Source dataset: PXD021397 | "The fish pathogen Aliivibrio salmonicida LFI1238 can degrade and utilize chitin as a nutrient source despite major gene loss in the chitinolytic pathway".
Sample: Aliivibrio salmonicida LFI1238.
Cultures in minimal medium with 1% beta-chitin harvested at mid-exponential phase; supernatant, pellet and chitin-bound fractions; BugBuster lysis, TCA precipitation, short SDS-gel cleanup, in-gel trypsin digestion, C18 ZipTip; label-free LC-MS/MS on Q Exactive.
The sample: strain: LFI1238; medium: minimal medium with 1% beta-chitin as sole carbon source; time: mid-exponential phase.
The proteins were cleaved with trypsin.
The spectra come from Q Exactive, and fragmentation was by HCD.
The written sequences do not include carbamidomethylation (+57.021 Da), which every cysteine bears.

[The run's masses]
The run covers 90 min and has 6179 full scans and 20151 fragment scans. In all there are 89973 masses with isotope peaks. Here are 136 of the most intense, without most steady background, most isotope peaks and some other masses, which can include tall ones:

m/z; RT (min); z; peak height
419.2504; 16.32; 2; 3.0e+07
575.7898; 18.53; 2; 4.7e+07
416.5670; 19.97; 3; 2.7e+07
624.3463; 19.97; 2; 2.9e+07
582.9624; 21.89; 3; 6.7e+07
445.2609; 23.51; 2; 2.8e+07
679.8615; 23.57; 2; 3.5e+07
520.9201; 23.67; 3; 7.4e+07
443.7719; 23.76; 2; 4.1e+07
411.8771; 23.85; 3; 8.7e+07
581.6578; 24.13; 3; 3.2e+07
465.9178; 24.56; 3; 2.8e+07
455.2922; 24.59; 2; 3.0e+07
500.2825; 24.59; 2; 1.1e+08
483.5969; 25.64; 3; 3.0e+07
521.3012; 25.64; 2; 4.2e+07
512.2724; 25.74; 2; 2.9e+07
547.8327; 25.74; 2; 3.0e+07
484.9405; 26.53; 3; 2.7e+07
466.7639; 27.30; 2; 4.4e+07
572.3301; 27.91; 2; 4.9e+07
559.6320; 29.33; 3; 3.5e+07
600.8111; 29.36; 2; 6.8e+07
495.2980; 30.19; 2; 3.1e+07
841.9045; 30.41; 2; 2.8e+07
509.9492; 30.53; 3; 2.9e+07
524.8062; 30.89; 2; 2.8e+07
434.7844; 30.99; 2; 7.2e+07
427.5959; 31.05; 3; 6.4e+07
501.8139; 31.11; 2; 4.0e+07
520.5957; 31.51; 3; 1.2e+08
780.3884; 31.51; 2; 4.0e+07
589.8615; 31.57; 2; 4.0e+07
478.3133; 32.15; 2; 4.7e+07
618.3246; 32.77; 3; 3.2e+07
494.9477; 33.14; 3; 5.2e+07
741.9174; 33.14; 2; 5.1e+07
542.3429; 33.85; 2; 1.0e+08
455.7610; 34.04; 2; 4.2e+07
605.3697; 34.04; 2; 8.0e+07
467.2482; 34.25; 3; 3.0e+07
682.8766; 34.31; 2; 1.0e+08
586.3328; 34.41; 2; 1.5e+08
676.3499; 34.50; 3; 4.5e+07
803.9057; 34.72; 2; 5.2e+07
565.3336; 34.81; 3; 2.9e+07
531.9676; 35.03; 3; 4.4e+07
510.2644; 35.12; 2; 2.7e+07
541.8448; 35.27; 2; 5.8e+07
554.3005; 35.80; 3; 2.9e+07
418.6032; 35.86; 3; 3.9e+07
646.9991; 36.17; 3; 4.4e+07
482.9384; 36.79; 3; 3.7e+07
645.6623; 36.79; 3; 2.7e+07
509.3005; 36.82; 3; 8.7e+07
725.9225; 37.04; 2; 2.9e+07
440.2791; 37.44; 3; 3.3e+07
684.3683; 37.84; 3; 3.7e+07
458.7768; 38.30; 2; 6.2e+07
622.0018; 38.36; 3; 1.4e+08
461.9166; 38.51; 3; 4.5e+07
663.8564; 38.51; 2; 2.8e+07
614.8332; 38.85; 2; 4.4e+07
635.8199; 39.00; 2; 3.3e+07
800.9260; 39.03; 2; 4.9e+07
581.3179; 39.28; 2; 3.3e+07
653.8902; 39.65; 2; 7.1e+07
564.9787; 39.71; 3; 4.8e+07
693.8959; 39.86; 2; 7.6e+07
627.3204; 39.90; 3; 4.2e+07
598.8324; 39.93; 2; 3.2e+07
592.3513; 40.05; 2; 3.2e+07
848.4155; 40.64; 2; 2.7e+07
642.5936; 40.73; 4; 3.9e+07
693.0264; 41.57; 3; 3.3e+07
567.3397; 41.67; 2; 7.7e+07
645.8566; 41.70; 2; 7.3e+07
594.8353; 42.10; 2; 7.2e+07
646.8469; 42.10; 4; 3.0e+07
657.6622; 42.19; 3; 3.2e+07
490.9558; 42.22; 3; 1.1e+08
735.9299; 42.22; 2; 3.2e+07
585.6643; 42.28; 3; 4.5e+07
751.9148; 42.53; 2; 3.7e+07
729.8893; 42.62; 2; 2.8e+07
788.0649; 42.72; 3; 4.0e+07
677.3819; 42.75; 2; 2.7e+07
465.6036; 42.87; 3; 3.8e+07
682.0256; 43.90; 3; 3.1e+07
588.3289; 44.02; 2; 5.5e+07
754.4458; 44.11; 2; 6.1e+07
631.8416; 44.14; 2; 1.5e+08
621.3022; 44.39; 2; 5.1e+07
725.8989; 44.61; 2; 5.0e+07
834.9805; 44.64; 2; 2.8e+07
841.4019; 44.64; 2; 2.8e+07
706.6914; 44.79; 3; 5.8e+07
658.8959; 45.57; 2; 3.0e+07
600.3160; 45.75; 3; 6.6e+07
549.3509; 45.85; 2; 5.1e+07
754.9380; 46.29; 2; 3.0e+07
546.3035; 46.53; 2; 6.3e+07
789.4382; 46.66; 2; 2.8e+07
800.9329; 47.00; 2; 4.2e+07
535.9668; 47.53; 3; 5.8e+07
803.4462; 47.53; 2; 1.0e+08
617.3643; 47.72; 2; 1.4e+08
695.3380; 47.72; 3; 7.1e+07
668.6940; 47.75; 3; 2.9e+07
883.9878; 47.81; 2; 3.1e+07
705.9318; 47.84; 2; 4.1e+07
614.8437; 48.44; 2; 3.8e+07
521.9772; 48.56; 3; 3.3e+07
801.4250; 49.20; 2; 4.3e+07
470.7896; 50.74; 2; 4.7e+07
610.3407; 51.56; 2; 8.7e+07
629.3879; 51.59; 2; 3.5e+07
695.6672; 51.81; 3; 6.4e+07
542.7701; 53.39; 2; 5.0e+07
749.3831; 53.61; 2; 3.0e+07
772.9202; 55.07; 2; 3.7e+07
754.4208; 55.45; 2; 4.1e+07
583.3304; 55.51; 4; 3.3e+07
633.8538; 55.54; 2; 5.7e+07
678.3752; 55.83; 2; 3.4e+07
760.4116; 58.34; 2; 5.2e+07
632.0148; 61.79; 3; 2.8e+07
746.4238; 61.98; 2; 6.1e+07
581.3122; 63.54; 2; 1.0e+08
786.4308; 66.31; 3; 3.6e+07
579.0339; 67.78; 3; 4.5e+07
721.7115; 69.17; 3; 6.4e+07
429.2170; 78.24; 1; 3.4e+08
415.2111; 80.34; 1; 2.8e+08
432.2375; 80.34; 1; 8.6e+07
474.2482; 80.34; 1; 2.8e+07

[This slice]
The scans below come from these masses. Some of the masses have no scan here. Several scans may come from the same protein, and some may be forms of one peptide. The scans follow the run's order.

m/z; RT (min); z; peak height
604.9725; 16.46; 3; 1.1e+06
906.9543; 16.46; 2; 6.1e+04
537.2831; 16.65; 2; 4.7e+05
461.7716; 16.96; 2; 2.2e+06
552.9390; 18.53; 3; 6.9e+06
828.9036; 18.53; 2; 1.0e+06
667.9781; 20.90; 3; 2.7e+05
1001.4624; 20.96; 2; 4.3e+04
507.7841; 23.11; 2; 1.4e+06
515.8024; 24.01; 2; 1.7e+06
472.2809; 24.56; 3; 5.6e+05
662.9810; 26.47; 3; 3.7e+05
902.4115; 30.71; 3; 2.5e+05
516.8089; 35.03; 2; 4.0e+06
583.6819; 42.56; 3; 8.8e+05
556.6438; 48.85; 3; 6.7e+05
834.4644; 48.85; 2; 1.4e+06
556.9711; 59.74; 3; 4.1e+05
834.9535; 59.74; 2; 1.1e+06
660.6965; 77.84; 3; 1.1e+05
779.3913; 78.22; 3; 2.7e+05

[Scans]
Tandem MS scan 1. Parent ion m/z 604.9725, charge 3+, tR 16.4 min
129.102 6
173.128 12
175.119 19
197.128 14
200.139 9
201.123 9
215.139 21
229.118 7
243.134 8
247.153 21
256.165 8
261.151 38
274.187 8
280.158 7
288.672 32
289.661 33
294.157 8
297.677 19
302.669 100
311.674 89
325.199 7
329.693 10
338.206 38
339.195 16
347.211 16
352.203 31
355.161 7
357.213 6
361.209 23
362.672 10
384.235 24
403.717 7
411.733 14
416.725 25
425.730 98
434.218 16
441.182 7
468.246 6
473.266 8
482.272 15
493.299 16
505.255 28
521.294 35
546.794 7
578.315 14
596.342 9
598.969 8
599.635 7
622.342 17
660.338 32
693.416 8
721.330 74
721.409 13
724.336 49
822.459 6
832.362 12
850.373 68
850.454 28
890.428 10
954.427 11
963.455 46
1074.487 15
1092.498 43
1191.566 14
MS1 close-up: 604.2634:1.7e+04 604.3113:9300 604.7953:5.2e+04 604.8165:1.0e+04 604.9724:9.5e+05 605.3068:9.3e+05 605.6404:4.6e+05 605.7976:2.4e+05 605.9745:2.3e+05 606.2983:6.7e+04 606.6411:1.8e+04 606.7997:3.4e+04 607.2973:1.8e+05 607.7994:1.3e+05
Interpretation: RINHTVELEDTACVR - 99%
Source protein: Large ribosomal subunit protein uL30 (rpmD, B6EPU3)
Ions assigned: 173.13 is internal-TV-CO, 175.12 is y1, 201.12 is internal-TV, 215.14 is internal-EL-CO, 229.12 is internal-VE, 243.13 is internal-EL, 261.15 is b4(2+), 274.19 is y2, 302.67 is b5-H2O(2+), 311.67 is b5(2+), 352.20 is b6-H2O(2+), 361.21 is b6(2+), 384.24 is b3, 416.73 is b7-H2O(2+), 425.73 is b7(2+), 434.22 is y3, 473.27 is b8-H2O(2+), 482.27 is b8(2+), 493.30 is a4, 505.26 is y4, 521.29 is b4, 546.79 is b9(2+), 598.97 is precursor-H2O(3+), 622.34 is b5, 693.42 is a6, 721.33 is y6, 721.41 is b6, 822.46 is a7, 832.36 is y7-H2O, 850.37 is y7, 850.45 is b7, 963.46 is y8, 1074.49 is y9-H2O, 1092.50 is y9, 1191.57 is y10
Apparently also in the isolation window: AAITEPSVM[Oxidation]M[Oxidation]K (2+), giving 256.17 is b3, 357.21 is b4, 441.18 is y3, 724.34 is y6, 954.43 is y8

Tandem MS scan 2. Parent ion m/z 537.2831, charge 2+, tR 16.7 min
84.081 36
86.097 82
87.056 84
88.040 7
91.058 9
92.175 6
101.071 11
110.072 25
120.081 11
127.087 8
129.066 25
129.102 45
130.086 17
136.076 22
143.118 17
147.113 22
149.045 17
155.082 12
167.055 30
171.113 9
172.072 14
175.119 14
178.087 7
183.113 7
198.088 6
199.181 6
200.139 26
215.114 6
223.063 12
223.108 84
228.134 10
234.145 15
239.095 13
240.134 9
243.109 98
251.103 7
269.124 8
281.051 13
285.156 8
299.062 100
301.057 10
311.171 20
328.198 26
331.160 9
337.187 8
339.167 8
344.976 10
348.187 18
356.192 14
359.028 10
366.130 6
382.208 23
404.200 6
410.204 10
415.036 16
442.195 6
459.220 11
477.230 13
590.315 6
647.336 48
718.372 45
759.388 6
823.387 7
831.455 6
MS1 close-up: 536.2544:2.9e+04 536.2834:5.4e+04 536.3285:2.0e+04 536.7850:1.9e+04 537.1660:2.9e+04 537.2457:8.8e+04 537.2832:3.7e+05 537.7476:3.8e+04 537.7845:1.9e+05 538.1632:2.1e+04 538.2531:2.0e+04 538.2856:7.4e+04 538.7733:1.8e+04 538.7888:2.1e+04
Interpretation: AGNLAGLENSK - 99%
Source protein: Membrane protein (VSAL_I2803, B6EN69)
Ions assigned: 84.08 is immonium K-NH3, 86.10 is immonium L/I, 87.06 is immonium N, 101.07 is a2, 129.07 is b2, 129.10 is y1-H2O, 130.09 is y1-NH3, 147.11 is y1, 215.11 is a3, 234.15 is y2, 243.11 is b3, 285.16 is internal-GNL, 328.20 is a4, 331.16 is y3-NH3, 339.17 is b4-NH3, 348.19 is y3, 356.19 is b4, 410.20 is b5-NH3, 459.22 is y4-H2O, 477.23 is y4, 590.32 is y5, 647.34 is y6, 718.37 is y7, 823.39 is b9-NH3, 831.46 is y8

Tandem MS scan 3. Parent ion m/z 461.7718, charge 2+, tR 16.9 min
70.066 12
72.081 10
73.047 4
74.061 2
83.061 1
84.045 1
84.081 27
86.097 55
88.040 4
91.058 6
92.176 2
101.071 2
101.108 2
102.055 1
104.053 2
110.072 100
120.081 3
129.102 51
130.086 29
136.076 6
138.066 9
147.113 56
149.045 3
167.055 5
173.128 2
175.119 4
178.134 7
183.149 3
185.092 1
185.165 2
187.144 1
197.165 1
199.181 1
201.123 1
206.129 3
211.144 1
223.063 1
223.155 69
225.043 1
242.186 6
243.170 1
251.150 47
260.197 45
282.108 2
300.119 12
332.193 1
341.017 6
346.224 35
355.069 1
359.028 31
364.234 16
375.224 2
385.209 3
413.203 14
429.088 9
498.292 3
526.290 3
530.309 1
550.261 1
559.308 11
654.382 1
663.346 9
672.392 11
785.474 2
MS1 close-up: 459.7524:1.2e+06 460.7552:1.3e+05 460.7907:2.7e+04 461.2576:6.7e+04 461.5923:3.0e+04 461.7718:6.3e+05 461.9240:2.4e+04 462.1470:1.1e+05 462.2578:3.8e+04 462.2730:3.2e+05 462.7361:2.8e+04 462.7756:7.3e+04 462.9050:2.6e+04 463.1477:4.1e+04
Interpretation: HILPSDIK - 99%
Source protein: Membrane protein (VSAL_I2803, B6EN69)
Ions assigned: 70.07 is immonium P, 84.08 is immonium K-NH3, 86.10 is immonium L/I, 88.04 is immonium D, 101.11 is immonium K, 110.07 is immonium H, 129.10 is y1-H2O, 130.09 is y1-NH3, 147.11 is y1, 183.15 is internal-LP-CO, 185.09 is internal-PS, 211.14 is internal-LP, 223.16 is a2, 242.19 is y2-H2O, 243.17 is y2-NH3, 251.15 is b2, 260.20 is y2, 282.11 is internal-PSD-H2O, 300.12 is internal-PSD, 346.22 is b3-H2O, 364.23 is b3, 375.22 is y3, 413.20 is internal-LPSD, 530.31 is b5-H2O, 559.31 is y5, 654.38 is y6-H2O, 663.35 is b6, 672.39 is y6, 785.47 is y7

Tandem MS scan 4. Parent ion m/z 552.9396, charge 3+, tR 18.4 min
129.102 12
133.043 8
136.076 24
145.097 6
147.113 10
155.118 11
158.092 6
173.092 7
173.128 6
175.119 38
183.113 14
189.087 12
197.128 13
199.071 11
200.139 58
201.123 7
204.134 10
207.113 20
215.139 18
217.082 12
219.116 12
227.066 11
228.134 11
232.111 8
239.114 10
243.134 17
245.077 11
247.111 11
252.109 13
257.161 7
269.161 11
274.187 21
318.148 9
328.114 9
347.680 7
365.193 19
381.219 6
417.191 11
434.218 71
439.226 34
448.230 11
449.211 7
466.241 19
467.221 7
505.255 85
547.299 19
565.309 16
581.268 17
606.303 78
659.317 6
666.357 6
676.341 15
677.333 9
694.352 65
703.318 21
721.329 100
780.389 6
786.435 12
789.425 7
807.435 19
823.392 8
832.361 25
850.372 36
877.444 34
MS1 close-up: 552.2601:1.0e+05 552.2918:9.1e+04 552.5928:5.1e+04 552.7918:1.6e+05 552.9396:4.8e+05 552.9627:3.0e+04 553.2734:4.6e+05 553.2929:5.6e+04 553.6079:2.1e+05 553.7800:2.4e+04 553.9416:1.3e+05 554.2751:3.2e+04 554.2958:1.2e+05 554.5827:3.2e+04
Against scan 1, the neutral mass is about 156.10 Da lighter. Recurring here: scan 1's y1, y2, y3, y4, y6 and y7. Shifted by that mass: scan 1's b3 to 228.13 (b2 here), b4 to 365.19 (b3 here), b5 to 466.24 (b4 here), b6 to 565.31 (b5 here), b7 to 694.35 (b6 here).
Interpretation: INHTVELEDTACVR - 99%
Source protein: Large ribosomal subunit protein uL30 (rpmD, B6EPU3)
Ions assigned: 133.04 is immonium C(cam), 145.10 is internal-TA-CO, 158.09 is y1-NH3, 173.09 is internal-TA, 173.13 is internal-TV-CO, 175.12 is y1, 183.11 is internal-TV-H2O, 189.09 is internal-DT-CO, 199.07 is internal-DT-H2O, 200.14 is a2, 201.12 is internal-TV, 215.14 is internal-EL-CO, 217.08 is internal-DT, 227.07 is internal-ED-H2O, 228.13 is b2, 239.11 is internal-HT, 243.13 is internal-EL, 245.08 is internal-ED, 252.11 is internal-NH, 257.16 is y2-NH3, 274.19 is y2, 347.68 is b6(2+), 365.19 is b3, 417.19 is y3-NH3, 434.22 is y3, 448.23 is b4-H2O, 449.21 is b4-NH3, 466.24 is b4, 505.26 is y4, 547.30 is b5-H2O, 565.31 is b5, 606.30 is y5, 666.36 is a6, 676.34 is b6-H2O, 694.35 is b6, 703.32 is y6-H2O, 721.33 is y6, 789.43 is b7-H2O, 807.44 is b7, 832.36 is y7-H2O, 850.37 is y7

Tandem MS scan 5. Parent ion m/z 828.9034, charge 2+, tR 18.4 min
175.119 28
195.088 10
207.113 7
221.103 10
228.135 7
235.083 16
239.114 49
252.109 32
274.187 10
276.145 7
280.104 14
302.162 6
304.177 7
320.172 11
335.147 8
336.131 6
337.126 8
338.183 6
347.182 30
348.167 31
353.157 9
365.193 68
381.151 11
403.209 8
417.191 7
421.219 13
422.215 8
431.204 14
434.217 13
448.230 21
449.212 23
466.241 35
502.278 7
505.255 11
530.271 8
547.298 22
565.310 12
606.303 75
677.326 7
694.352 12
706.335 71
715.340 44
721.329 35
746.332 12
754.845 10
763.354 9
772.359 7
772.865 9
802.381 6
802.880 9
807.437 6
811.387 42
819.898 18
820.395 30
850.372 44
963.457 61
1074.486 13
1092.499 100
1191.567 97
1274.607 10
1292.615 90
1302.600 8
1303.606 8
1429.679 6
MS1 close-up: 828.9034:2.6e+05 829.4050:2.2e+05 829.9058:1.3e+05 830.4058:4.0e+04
The same neutral mass as scan 4, in a different charge state and at about the same time. The peaks in common include that scan's b7, y1, y2, y3, y4, y5, y6 and y7.
Interpretation: INHTVELEDTACVR - 99%
Source protein: Large ribosomal subunit protein uL30 (rpmD, B6EPU3)
Ions assigned: 175.12 is y1, 221.10 is internal-HT-H2O, 228.14 is b2, 239.11 is internal-HT, 252.11 is internal-NH, 274.19 is y2, 320.17 is internal-HTV-H2O, 335.15 is internal-NHT-H2O, 338.18 is internal-HTV, 347.18 is b3-H2O, 348.17 is b3-NH3, 353.16 is internal-NHT, 365.19 is b3, 417.19 is y3-NH3, 434.22 is y3, 448.23 is b4-H2O, 449.21 is b4-NH3, 466.24 is b4, 505.26 is y4, 547.30 is b5-H2O, 565.31 is b5, 606.30 is y5, 677.33 is b6-NH3, 694.35 is b6, 706.34 is y12-H2O(2+), 715.34 is y12(2+), 721.33 is y6, 763.35 is y13-H2O(2+), 772.36 is y13(2+), 772.87 is y13(2+) 13C, 807.44 is b7, 819.90 is precursor-H2O(2+), 820.40 is precursor-NH3(2+), 850.37 is y7, 963.46 is y8, 1074.49 is y9-H2O, 1092.50 is y9, 1191.57 is y10, 1274.61 is y11-H2O, 1292.62 is y11, 1429.68 is y12

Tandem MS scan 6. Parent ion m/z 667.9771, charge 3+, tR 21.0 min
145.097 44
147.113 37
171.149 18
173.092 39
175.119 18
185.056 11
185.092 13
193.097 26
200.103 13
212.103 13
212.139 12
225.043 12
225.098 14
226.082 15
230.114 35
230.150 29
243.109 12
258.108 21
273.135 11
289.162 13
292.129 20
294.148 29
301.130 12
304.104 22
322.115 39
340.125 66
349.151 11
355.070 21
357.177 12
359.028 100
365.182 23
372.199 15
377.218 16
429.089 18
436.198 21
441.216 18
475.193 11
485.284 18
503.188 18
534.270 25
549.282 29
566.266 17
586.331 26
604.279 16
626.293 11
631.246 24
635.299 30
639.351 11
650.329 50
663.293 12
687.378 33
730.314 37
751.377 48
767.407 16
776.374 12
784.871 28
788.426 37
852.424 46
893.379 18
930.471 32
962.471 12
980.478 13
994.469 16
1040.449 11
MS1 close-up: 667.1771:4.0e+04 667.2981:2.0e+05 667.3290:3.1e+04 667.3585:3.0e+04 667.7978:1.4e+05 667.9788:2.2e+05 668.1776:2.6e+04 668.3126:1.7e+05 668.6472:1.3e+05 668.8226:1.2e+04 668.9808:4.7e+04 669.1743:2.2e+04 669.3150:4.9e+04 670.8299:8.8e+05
Interpretation: TAGYQEVDSAQTTTLM[Oxidation]NR - 99%
Source protein: Membrane protein (VSAL_I2803, B6EN69)
Ions assigned: 145.10 is a2, 173.09 is b2, 175.12 is y1, 212.10 is b3-H2O, 230.11 is b3, 289.16 is y2, 292.13 is internal-AGY, 349.15 is internal-GYQ, 357.18 is internal-QEV, 372.20 is y3-CH4SO, 436.20 is y3, 485.28 is y4-CH4SO, 549.28 is y4, 586.33 is y5-CH4SO, 650.33 is y5, 687.38 is y6-CH4SO, 751.38 is y6, 788.43 is y7-CH4SO, 852.42 is y7, 962.47 is y8-H2O, 980.48 is y8
Apparently also in the isolation window: DSHYQVYFM[Oxidation]K (2+), giving 147.11 is y1, 294.15 is y2, 340.13 is b3, 441.22 is y3, 503.19 is b4, 604.28 is y4, 631.25 is b5, 730.31 is b6, 893.38 is b7, 994.47 is y7, 1040.45 is b8

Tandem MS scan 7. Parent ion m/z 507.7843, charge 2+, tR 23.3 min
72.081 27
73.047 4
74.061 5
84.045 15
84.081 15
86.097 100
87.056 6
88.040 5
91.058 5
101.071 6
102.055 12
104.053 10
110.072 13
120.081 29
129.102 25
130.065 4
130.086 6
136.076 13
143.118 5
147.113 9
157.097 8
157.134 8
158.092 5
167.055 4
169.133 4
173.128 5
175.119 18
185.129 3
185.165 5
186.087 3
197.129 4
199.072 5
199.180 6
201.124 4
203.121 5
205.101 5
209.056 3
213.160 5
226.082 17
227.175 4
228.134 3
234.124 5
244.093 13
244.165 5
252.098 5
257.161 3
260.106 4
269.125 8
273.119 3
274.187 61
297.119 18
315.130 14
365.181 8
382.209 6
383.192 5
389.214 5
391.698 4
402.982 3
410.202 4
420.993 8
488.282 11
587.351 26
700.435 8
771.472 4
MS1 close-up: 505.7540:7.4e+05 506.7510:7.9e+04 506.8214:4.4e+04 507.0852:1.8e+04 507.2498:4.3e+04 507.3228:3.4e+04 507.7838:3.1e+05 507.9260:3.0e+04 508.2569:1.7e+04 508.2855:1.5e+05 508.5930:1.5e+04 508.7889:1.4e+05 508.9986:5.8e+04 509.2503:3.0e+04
Interpretation: ENAIVVDVR - 99%
Source protein: Membrane protein (VSAL_I2803, B6EN69)
Ions assigned: 72.08 is immonium V, 84.05 is immonium E-H2O, 86.10 is immonium L/I, 87.06 is immonium N, 88.04 is immonium D, 102.06 is a1, 157.13 is internal-AI-CO, 158.09 is y1-NH3, 175.12 is y1, 185.13 is internal-AI, 185.17 is internal-IV-CO, 186.09 is internal-NA, 213.16 is internal-IV, 226.08 is b2-H2O, 244.09 is b2, 257.16 is y2-NH3, 274.19 is y2, 297.12 is b3-H2O, 315.13 is b3, 389.21 is y3, 410.20 is b4-H2O, 488.28 is y4, 587.35 is y5, 700.44 is y6, 771.47 is y7

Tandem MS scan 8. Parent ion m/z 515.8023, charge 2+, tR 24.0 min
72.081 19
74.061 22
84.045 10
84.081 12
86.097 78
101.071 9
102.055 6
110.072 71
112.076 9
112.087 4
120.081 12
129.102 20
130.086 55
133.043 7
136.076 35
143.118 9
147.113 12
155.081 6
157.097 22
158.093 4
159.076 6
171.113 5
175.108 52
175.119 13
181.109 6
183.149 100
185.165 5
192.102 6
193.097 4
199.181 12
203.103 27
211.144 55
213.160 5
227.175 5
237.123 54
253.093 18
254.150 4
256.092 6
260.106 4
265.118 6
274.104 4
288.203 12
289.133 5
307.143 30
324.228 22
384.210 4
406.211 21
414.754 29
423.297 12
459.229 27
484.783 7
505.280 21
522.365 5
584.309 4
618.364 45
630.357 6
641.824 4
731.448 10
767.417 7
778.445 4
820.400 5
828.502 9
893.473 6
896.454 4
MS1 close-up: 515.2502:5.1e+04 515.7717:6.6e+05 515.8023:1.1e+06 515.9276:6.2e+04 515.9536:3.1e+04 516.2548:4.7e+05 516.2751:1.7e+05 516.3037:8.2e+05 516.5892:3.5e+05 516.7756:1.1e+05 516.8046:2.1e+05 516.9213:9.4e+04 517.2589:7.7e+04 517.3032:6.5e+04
Interpretation: TTPIIVVCK - 99%
Source protein: Membrane protein (VSAL_I2803, B6EN69)
Ions assigned: 72.08 is immonium V, 74.06 is a1, 84.08 is immonium K-NH3, 86.10 is immonium L/I, 129.10 is y1-H2O, 130.09 is y1-NH3, 133.04 is immonium C(cam), 147.11 is y1, 175.11 is a2, 203.10 is b2, 289.13 is y2-H2O, 307.14 is y2, 324.23 is internal-PII, 406.21 is y3, 414.75 is y7(2+), 423.30 is internal-PIIV, 505.28 is y4, 522.37 is internal-PIIVV, 618.36 is y5, 731.45 is y6, 828.50 is y7

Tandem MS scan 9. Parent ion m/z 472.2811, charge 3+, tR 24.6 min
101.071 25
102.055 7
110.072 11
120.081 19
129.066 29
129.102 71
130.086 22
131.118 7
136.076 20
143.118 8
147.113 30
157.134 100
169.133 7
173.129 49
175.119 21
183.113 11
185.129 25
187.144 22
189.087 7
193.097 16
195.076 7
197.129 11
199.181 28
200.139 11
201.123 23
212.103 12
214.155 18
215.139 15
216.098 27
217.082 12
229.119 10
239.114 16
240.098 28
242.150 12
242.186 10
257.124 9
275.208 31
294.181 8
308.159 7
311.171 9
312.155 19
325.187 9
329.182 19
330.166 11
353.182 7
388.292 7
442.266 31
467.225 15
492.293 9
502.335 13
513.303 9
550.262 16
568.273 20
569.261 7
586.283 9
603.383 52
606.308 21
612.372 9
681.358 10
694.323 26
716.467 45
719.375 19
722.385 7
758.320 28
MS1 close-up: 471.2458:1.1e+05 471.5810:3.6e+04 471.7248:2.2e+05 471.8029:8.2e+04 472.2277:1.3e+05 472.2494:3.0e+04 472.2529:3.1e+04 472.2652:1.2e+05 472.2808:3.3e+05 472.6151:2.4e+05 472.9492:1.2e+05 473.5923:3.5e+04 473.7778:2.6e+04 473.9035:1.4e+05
Interpretation: QQIDTIITNIKK - 99%
Source protein: Lipoprotein (VSAL_p840_39, B6ET10)
Ions assigned: 101.07 is a1, 129.10 is y1-H2O, 130.09 is y1-NH3, 147.11 is y1, 239.11 is b2-H2O, 240.10 is b2-NH3, 257.12 is b2, 275.21 is y2, 311.17 is internal-ITN-H2O, 312.16 is internal-IDT-H2O, 329.18 is internal-ITN, 330.17 is internal-IDT, 353.18 is b3-NH3, 388.29 is y3, 442.27 is internal-IITN, 467.23 is b4-H2O, 502.34 is y4, 568.27 is b5-H2O, 569.26 is b5-NH3, 586.28 is b5, 603.38 is y5, 681.36 is b6-H2O, 716.47 is y6

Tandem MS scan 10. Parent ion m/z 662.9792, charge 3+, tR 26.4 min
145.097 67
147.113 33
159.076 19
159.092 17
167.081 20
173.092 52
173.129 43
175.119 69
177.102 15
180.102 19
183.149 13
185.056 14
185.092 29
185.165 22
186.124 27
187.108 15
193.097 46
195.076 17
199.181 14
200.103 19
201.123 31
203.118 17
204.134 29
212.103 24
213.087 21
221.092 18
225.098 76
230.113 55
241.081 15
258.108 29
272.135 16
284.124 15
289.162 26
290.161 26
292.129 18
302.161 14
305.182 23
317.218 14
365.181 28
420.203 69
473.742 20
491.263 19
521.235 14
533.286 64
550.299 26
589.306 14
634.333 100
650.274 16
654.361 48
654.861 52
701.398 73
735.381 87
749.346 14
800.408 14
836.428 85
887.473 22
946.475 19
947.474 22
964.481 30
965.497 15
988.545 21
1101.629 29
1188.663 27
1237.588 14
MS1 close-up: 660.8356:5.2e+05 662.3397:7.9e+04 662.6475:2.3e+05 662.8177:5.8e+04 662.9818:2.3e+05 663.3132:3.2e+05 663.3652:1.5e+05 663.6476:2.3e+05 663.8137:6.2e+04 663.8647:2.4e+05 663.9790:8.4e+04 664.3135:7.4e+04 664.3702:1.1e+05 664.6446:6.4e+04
Interpretation: TAGYQEVDSAQTTTLMNR isolated at M+1 - 99%
Source protein: Membrane protein (VSAL_I2803, B6EN69)
Ions assigned: 145.10 is a2, 159.08 is internal-SA, 173.09 is b2, 175.12 is y1, 193.10 is internal-GY-CO, 200.10 is internal-AQ, 212.10 is b3-H2O, 221.09 is internal-GY, 230.11 is b3, 258.11 is internal-QE, 272.14 is y2-NH3, 289.16 is y2, 292.13 is internal-YQ, 420.20 is y3, 473.74 is y8-H2O(2+), 521.24 is b5, 533.29 is y4, 634.33 is y5, 650.27 is b6, 735.38 is y6, 749.35 is b7, 836.43 is y7, 946.48 is y8-H2O, 947.47 is y8-H2O 13C, 964.48 is y8, 1237.59 is y11

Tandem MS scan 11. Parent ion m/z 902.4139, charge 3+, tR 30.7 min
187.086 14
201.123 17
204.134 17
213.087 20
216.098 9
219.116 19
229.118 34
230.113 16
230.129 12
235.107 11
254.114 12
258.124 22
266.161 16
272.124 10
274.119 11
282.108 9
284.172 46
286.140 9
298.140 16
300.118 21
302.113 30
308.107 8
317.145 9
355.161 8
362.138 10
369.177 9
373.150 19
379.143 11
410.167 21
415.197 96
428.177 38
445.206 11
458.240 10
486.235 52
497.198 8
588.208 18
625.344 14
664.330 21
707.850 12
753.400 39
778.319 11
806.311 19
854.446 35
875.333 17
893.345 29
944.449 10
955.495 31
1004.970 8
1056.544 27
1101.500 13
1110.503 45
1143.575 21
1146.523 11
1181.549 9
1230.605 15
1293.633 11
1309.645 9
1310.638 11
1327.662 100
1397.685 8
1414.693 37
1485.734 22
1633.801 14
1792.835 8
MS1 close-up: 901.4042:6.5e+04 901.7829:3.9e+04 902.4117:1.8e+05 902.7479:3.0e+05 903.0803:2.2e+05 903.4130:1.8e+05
Interpretation: IDWAPDSQCFASPSSTTTGANNIHK - 99%
Source protein: Lipoprotein (VSAL_p840_39, B6ET10)
Ions assigned: 201.12 is a2, 213.09 is internal-PD, 216.10 is internal-SQ, 229.12 is b2, 230.11 is internal-TGA, 230.13 is internal-WA-CO, 254.11 is internal-SPS-H2O, 258.12 is internal-WA, 266.16 is y2-H2O, 272.12 is internal-SPS, 274.12 is internal-DW-CO, 282.11 is internal-PDS-H2O, 284.17 is y2, 300.12 is internal-PDS, 302.11 is internal-DW, 308.11 is internal-CF, 373.15 is internal-DWA, 379.14 is internal-CFA, 415.20 is b3, 428.18 is internal-PDSQ, 458.24 is a4, 486.24 is b4, 588.21 is internal-PDSQC, 625.34 is y5, 664.33 is y13(2+), 707.85 is y14(2+), 753.40 is y7, 854.45 is y8, 955.50 is y9, 1056.54 is y10, 1101.50 is y21-H2O(2+), 1110.50 is y21(2+), 1143.58 is y11, 1230.61 is y12, 1309.65 is y13-H2O, 1310.64 is y13-NH3, 1327.66 is y13, 1414.69 is y14, 1485.73 is y15, 1792.84 is y17

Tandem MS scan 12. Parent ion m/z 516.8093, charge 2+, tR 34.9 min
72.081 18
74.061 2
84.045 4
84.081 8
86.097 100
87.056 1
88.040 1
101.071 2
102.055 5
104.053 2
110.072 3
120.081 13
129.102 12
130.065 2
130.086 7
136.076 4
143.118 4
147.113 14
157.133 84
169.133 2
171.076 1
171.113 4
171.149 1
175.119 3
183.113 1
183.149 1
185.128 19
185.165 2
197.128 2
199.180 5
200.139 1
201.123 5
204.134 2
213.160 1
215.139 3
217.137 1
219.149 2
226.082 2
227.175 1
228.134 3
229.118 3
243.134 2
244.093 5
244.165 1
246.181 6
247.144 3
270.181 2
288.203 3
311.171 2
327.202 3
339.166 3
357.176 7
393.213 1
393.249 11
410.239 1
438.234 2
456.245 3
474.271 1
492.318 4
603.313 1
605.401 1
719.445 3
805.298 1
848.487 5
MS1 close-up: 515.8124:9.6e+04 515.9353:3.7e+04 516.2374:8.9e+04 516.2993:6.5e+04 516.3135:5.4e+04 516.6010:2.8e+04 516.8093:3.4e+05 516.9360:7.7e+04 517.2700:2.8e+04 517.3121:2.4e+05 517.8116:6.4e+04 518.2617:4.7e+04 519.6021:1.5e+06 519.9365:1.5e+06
Interpretation: AIENLVFVK - 99%
Source protein: Lipoprotein (VSAL_p840_39, B6ET10)
Ions assigned: 72.08 is immonium V, 84.05 is immonium E-H2O, 84.08 is immonium K-NH3, 86.10 is immonium L/I, 87.06 is immonium N, 102.06 is immonium E, 120.08 is immonium F, 129.10 is y1-H2O, 130.09 is y1-NH3, 147.11 is y1, 157.13 is a2, 185.13 is b2, 185.17 is internal-LV-CO, 200.14 is internal-NL-CO, 213.16 is internal-LV, 215.14 is internal-IE-CO, 219.15 is internal-VF-CO, 226.08 is internal-EN-H2O, 228.13 is internal-NL, 243.13 is internal-IE, 244.09 is internal-EN, 246.18 is y2, 247.14 is internal-VF, 327.20 is internal-NLV, 339.17 is internal-IEN-H2O, 357.18 is internal-IEN, 393.25 is y3, 456.25 is internal-ENLV, 474.27 is internal-NLVF, 492.32 is y4, 605.40 is y5, 719.45 is y6, 848.49 is y7

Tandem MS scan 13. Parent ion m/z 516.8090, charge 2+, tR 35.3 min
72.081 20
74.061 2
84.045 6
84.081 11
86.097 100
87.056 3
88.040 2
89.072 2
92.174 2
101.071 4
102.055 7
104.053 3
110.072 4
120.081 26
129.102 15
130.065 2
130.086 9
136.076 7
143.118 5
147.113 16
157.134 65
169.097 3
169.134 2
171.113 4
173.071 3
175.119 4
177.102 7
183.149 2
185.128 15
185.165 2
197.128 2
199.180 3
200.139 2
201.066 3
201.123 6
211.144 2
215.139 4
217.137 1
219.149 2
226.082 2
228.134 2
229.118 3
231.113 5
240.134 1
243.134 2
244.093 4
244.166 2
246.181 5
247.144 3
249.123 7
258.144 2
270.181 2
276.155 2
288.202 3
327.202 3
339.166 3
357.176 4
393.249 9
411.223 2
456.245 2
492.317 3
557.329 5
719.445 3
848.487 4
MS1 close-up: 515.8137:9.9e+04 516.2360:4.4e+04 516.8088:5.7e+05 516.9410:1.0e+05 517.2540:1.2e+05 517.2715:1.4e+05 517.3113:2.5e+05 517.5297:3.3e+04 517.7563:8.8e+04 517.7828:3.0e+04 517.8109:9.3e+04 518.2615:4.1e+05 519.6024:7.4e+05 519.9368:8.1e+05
Same precursor as scan 12 and at about the same time. Shared peaks include scan 12's b2, y1, y2, y3, y4, y6 and y7.
Interpretation: AIENLVFVK - 99%
Source protein: Lipoprotein (VSAL_p840_39, B6ET10)
Ions assigned: 72.08 is immonium V, 84.05 is immonium E-H2O, 84.08 is immonium K-NH3, 86.10 is immonium L/I, 87.06 is immonium N, 102.06 is immonium E, 120.08 is immonium F, 129.10 is y1-H2O, 130.09 is y1-NH3, 147.11 is y1, 157.13 is a2, 185.13 is b2, 200.14 is internal-NL-CO, 215.14 is internal-IE-CO, 219.15 is internal-VF-CO, 226.08 is internal-EN-H2O, 228.13 is internal-NL, 243.13 is internal-IE, 244.09 is internal-EN, 246.18 is y2, 247.14 is internal-VF, 327.20 is internal-NLV, 339.17 is internal-IEN-H2O, 357.18 is internal-IEN, 393.25 is y3, 456.25 is internal-ENLV, 492.32 is y4, 719.45 is y6, 848.49 is y7

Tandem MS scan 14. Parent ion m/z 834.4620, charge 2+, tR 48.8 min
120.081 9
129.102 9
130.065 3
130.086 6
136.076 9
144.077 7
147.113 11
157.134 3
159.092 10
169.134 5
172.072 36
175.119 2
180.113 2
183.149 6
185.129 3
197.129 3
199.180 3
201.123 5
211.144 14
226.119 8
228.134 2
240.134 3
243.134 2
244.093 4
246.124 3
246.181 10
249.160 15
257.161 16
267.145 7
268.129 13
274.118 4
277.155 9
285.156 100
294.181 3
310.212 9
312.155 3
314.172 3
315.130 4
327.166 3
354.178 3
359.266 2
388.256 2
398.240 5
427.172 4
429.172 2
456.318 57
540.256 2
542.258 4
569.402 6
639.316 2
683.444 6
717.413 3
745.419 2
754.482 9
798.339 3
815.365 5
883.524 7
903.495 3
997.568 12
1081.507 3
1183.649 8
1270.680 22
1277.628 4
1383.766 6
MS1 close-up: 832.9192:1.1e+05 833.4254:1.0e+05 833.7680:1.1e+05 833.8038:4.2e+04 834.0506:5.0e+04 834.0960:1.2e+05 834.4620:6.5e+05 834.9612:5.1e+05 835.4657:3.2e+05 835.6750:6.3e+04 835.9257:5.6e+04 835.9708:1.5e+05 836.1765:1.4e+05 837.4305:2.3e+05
Interpretation: NGLISWNEANLPLVK - 99%
Source protein: Membrane protein (VSAL_I2803, B6EN69)
Ions assigned: 129.10 is y1-H2O, 130.09 is y1-NH3, 144.08 is a2, 147.11 is y1, 159.09 is immonium W, 172.07 is b2, 183.15 is internal-LP-CO, 201.12 is internal-IS, 211.14 is internal-LP, 228.13 is internal-NL, 244.09 is internal-NE, 246.12 is internal-SW-CO, 246.18 is y2, 257.16 is a3, 267.15 is b3-H2O, 268.13 is b3-NH3, 274.12 is internal-SW, 285.16 is b3, 310.21 is internal-PLV, 315.13 is internal-NEA, 359.27 is y3, 398.24 is b4, 429.17 is internal-NEAN, 456.32 is y4, 569.40 is y5, 683.44 is y6, 754.48 is y7, 883.52 is y8, 997.57 is y9, 1081.51 is b10-H2O, 1183.65 is y10, 1270.68 is y11, 1383.77 is y12

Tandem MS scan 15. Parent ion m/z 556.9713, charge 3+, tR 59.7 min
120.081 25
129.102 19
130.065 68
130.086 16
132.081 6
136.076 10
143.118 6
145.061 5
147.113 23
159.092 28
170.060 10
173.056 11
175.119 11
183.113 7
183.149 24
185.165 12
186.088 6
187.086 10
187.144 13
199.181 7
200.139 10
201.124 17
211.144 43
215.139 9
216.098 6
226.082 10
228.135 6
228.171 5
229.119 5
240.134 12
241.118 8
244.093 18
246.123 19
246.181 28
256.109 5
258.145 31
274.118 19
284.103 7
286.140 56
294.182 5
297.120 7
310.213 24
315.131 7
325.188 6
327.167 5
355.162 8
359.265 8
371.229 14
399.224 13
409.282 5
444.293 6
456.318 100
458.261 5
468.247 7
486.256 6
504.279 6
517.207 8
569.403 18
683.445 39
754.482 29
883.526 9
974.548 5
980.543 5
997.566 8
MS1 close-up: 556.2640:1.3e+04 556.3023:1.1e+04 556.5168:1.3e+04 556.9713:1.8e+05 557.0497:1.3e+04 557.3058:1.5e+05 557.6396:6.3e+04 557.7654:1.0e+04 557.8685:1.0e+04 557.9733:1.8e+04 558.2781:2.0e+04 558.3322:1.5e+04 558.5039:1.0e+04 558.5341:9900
Against scan 14, the neutral mass is about 0.98 Da heavier. The peaks in common include scan 14's y2, y3, y4, y5, y6, y7, y8 and y9. Shifted by that mass: scan 14's b2 to 173.06, b3 to 286.14, b4 to 399.22.
Interpretation: N[Deamidated]GLISWNEANLPLVK - 98%
Source protein: Membrane protein (VSAL_I2803, B6EN69)
Ions assigned: 129.10 is y1-H2O, 130.09 is y1-NH3, 145.06 is a2, 147.11 is y1, 159.09 is immonium W, 173.06 is b2, 183.11 is internal-IS-H2O, 183.15 is internal-LP-CO, 186.09 is internal-AN, 200.14 is internal-NL-CO, 201.12 is internal-IS, 211.14 is internal-LP, 216.10 is internal-NE-CO, 226.08 is internal-NE-H2O, 228.14 is internal-NL, 228.17 is y2-H2O, 244.09 is internal-NE, 246.12 is internal-SW-CO, 246.18 is y2, 256.11 is internal-SW-H2O, 258.15 is a3, 274.12 is internal-SW, 286.14 is b3, 297.12 is internal-NEA-H2O, 310.21 is internal-PLV, 315.13 is internal-NEA, 325.19 is internal-NLP, 359.27 is y3, 371.23 is a4, 399.22 is b4, 456.32 is y4, 458.26 is a5, 468.25 is b5-H2O, 486.26 is b5, 517.21 is internal-SWNE, 569.40 is y5, 683.45 is y6, 754.48 is y7, 883.53 is y8, 980.54 is y9-NH3, 997.57 is y9

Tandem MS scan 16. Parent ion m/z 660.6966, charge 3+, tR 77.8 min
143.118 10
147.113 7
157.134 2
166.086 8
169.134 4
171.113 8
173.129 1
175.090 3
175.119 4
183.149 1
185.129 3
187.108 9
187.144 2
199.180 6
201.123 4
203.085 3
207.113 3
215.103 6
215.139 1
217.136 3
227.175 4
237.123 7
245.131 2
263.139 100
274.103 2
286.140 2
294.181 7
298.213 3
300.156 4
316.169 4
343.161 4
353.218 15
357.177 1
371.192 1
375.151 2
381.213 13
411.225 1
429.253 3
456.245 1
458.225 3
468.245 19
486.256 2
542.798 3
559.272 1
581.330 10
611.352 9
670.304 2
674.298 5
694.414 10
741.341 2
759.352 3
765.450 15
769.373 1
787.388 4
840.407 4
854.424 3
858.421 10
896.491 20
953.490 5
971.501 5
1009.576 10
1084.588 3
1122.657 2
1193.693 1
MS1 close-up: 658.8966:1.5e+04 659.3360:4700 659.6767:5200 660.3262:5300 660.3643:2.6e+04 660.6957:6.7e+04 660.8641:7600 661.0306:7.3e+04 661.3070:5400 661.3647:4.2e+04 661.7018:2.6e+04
Interpretation: VAETSADLALIMALLSSFK - 99%
Source protein: DNA repair protein RadA (radA, B6ENH0)
Ions assigned: 143.12 is a2, 147.11 is y1, 157.13 is internal-LA-CO, 171.11 is b2, 173.13 is internal-LS-CO, 175.09 is internal-MA-CO, 185.13 is internal-LA, 199.18 is internal-LI-CO, 201.12 is internal-LS, 203.09 is internal-MA, 217.14 is internal-IM-CO, 227.18 is internal-LI, 245.13 is internal-IM, 274.10 is internal-SAD, 294.18 is y2, 298.21 is internal-LAL, 300.16 is b3, 316.17 is internal-IMA, 371.19 is internal-ADLA, 375.15 is internal-TSAD, 381.21 is y3, 429.25 is internal-ALIM, 468.25 is y4, 559.27 is b6, 581.33 is y5, 674.30 is b7, 694.41 is y6, 765.45 is y7, 769.37 is b8-H2O, 787.39 is b8, 840.41 is b9-H2O, 858.42 is b9, 896.49 is y8, 953.49 is b10-H2O, 971.50 is b10, 1009.58 is y9, 1084.59 is b11, 1122.66 is y10, 1193.69 is y11

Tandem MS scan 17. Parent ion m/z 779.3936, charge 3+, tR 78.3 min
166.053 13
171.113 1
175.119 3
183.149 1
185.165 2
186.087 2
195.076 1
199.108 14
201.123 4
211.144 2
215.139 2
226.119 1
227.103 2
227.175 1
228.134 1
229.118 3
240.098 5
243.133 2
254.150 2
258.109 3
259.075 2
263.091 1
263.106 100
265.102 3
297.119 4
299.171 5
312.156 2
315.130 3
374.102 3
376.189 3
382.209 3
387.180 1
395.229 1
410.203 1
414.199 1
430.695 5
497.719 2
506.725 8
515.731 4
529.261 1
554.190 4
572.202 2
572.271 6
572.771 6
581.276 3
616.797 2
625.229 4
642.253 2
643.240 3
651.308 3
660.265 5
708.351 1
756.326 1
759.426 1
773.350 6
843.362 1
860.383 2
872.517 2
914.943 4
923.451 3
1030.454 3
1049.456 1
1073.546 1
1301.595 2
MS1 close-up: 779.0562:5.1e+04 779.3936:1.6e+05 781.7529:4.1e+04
Interpretation: unidentified

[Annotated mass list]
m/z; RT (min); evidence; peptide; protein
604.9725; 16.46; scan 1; RINHTVELEDTACVR; rpmD
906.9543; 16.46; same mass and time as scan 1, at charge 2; RINHTVELEDTACVR; rpmD
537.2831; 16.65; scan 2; AGNLAGLENSK; Membrane protein (B6EN69)
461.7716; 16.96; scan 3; HILPSDIK; Membrane protein (B6EN69)
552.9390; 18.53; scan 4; INHTVELEDTACVR; rpmD
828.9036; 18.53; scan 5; INHTVELEDTACVR; rpmD
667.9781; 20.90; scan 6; TAGYQEVDSAQTTTLM[Oxidation]NR; Membrane protein (B6EN69)
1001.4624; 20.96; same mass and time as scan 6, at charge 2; TAGYQEVDSAQTTTLM[Oxidation]NR; Membrane protein (B6EN69)
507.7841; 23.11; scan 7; ENAIVVDVR; Membrane protein (B6EN69)
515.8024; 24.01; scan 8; TTPIIVVCK; Membrane protein (B6EN69)
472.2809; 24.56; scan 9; QQIDTIITNIKK; Lipoprotein (B6ET10)
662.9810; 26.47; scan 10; TAGYQEVDSAQTTTLMNR isolated at M+1; Membrane protein (B6EN69)
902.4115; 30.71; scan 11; IDWAPDSQCFASPSSTTTGANNIHK; Lipoprotein (B6ET10)
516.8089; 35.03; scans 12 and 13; AIENLVFVK; Lipoprotein (B6ET10)
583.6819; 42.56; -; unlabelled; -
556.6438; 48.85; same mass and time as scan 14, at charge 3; NGLISWNEANLPLVK; Membrane protein (B6EN69)
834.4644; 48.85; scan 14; NGLISWNEANLPLVK; Membrane protein (B6EN69)
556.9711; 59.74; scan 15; N[Deamidated]GLISWNEANLPLVK; Membrane protein (B6EN69)
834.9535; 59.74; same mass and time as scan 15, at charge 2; N[Deamidated]GLISWNEANLPLVK; Membrane protein (B6EN69)
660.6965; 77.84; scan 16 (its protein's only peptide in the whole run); VAETSADLALIMALLSSFK; radA (rests on one peptide)
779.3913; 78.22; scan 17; unlabelled; -

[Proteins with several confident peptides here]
- Scans 1, 4 and 5: 2 peptides of Large ribosomal subunit protein uL30 (rpmD, B6EPU3). These scans cover residues 31-45 of its 59 residues.
- Scans 2, 3, 6, 7, 8, 10, 14 and 15: 6 peptides of Membrane protein (VSAL_I2803, B6EN69). These scans cover residues 35-61, 76-103 and 128-142 of its 145 residues.
- Scans 9, 11, 12 and 13: 3 peptides of Lipoprotein (VSAL_p840_39, B6ET10). These scans cover residues 35-46, 66-74 and 97-121 of its 355 residues.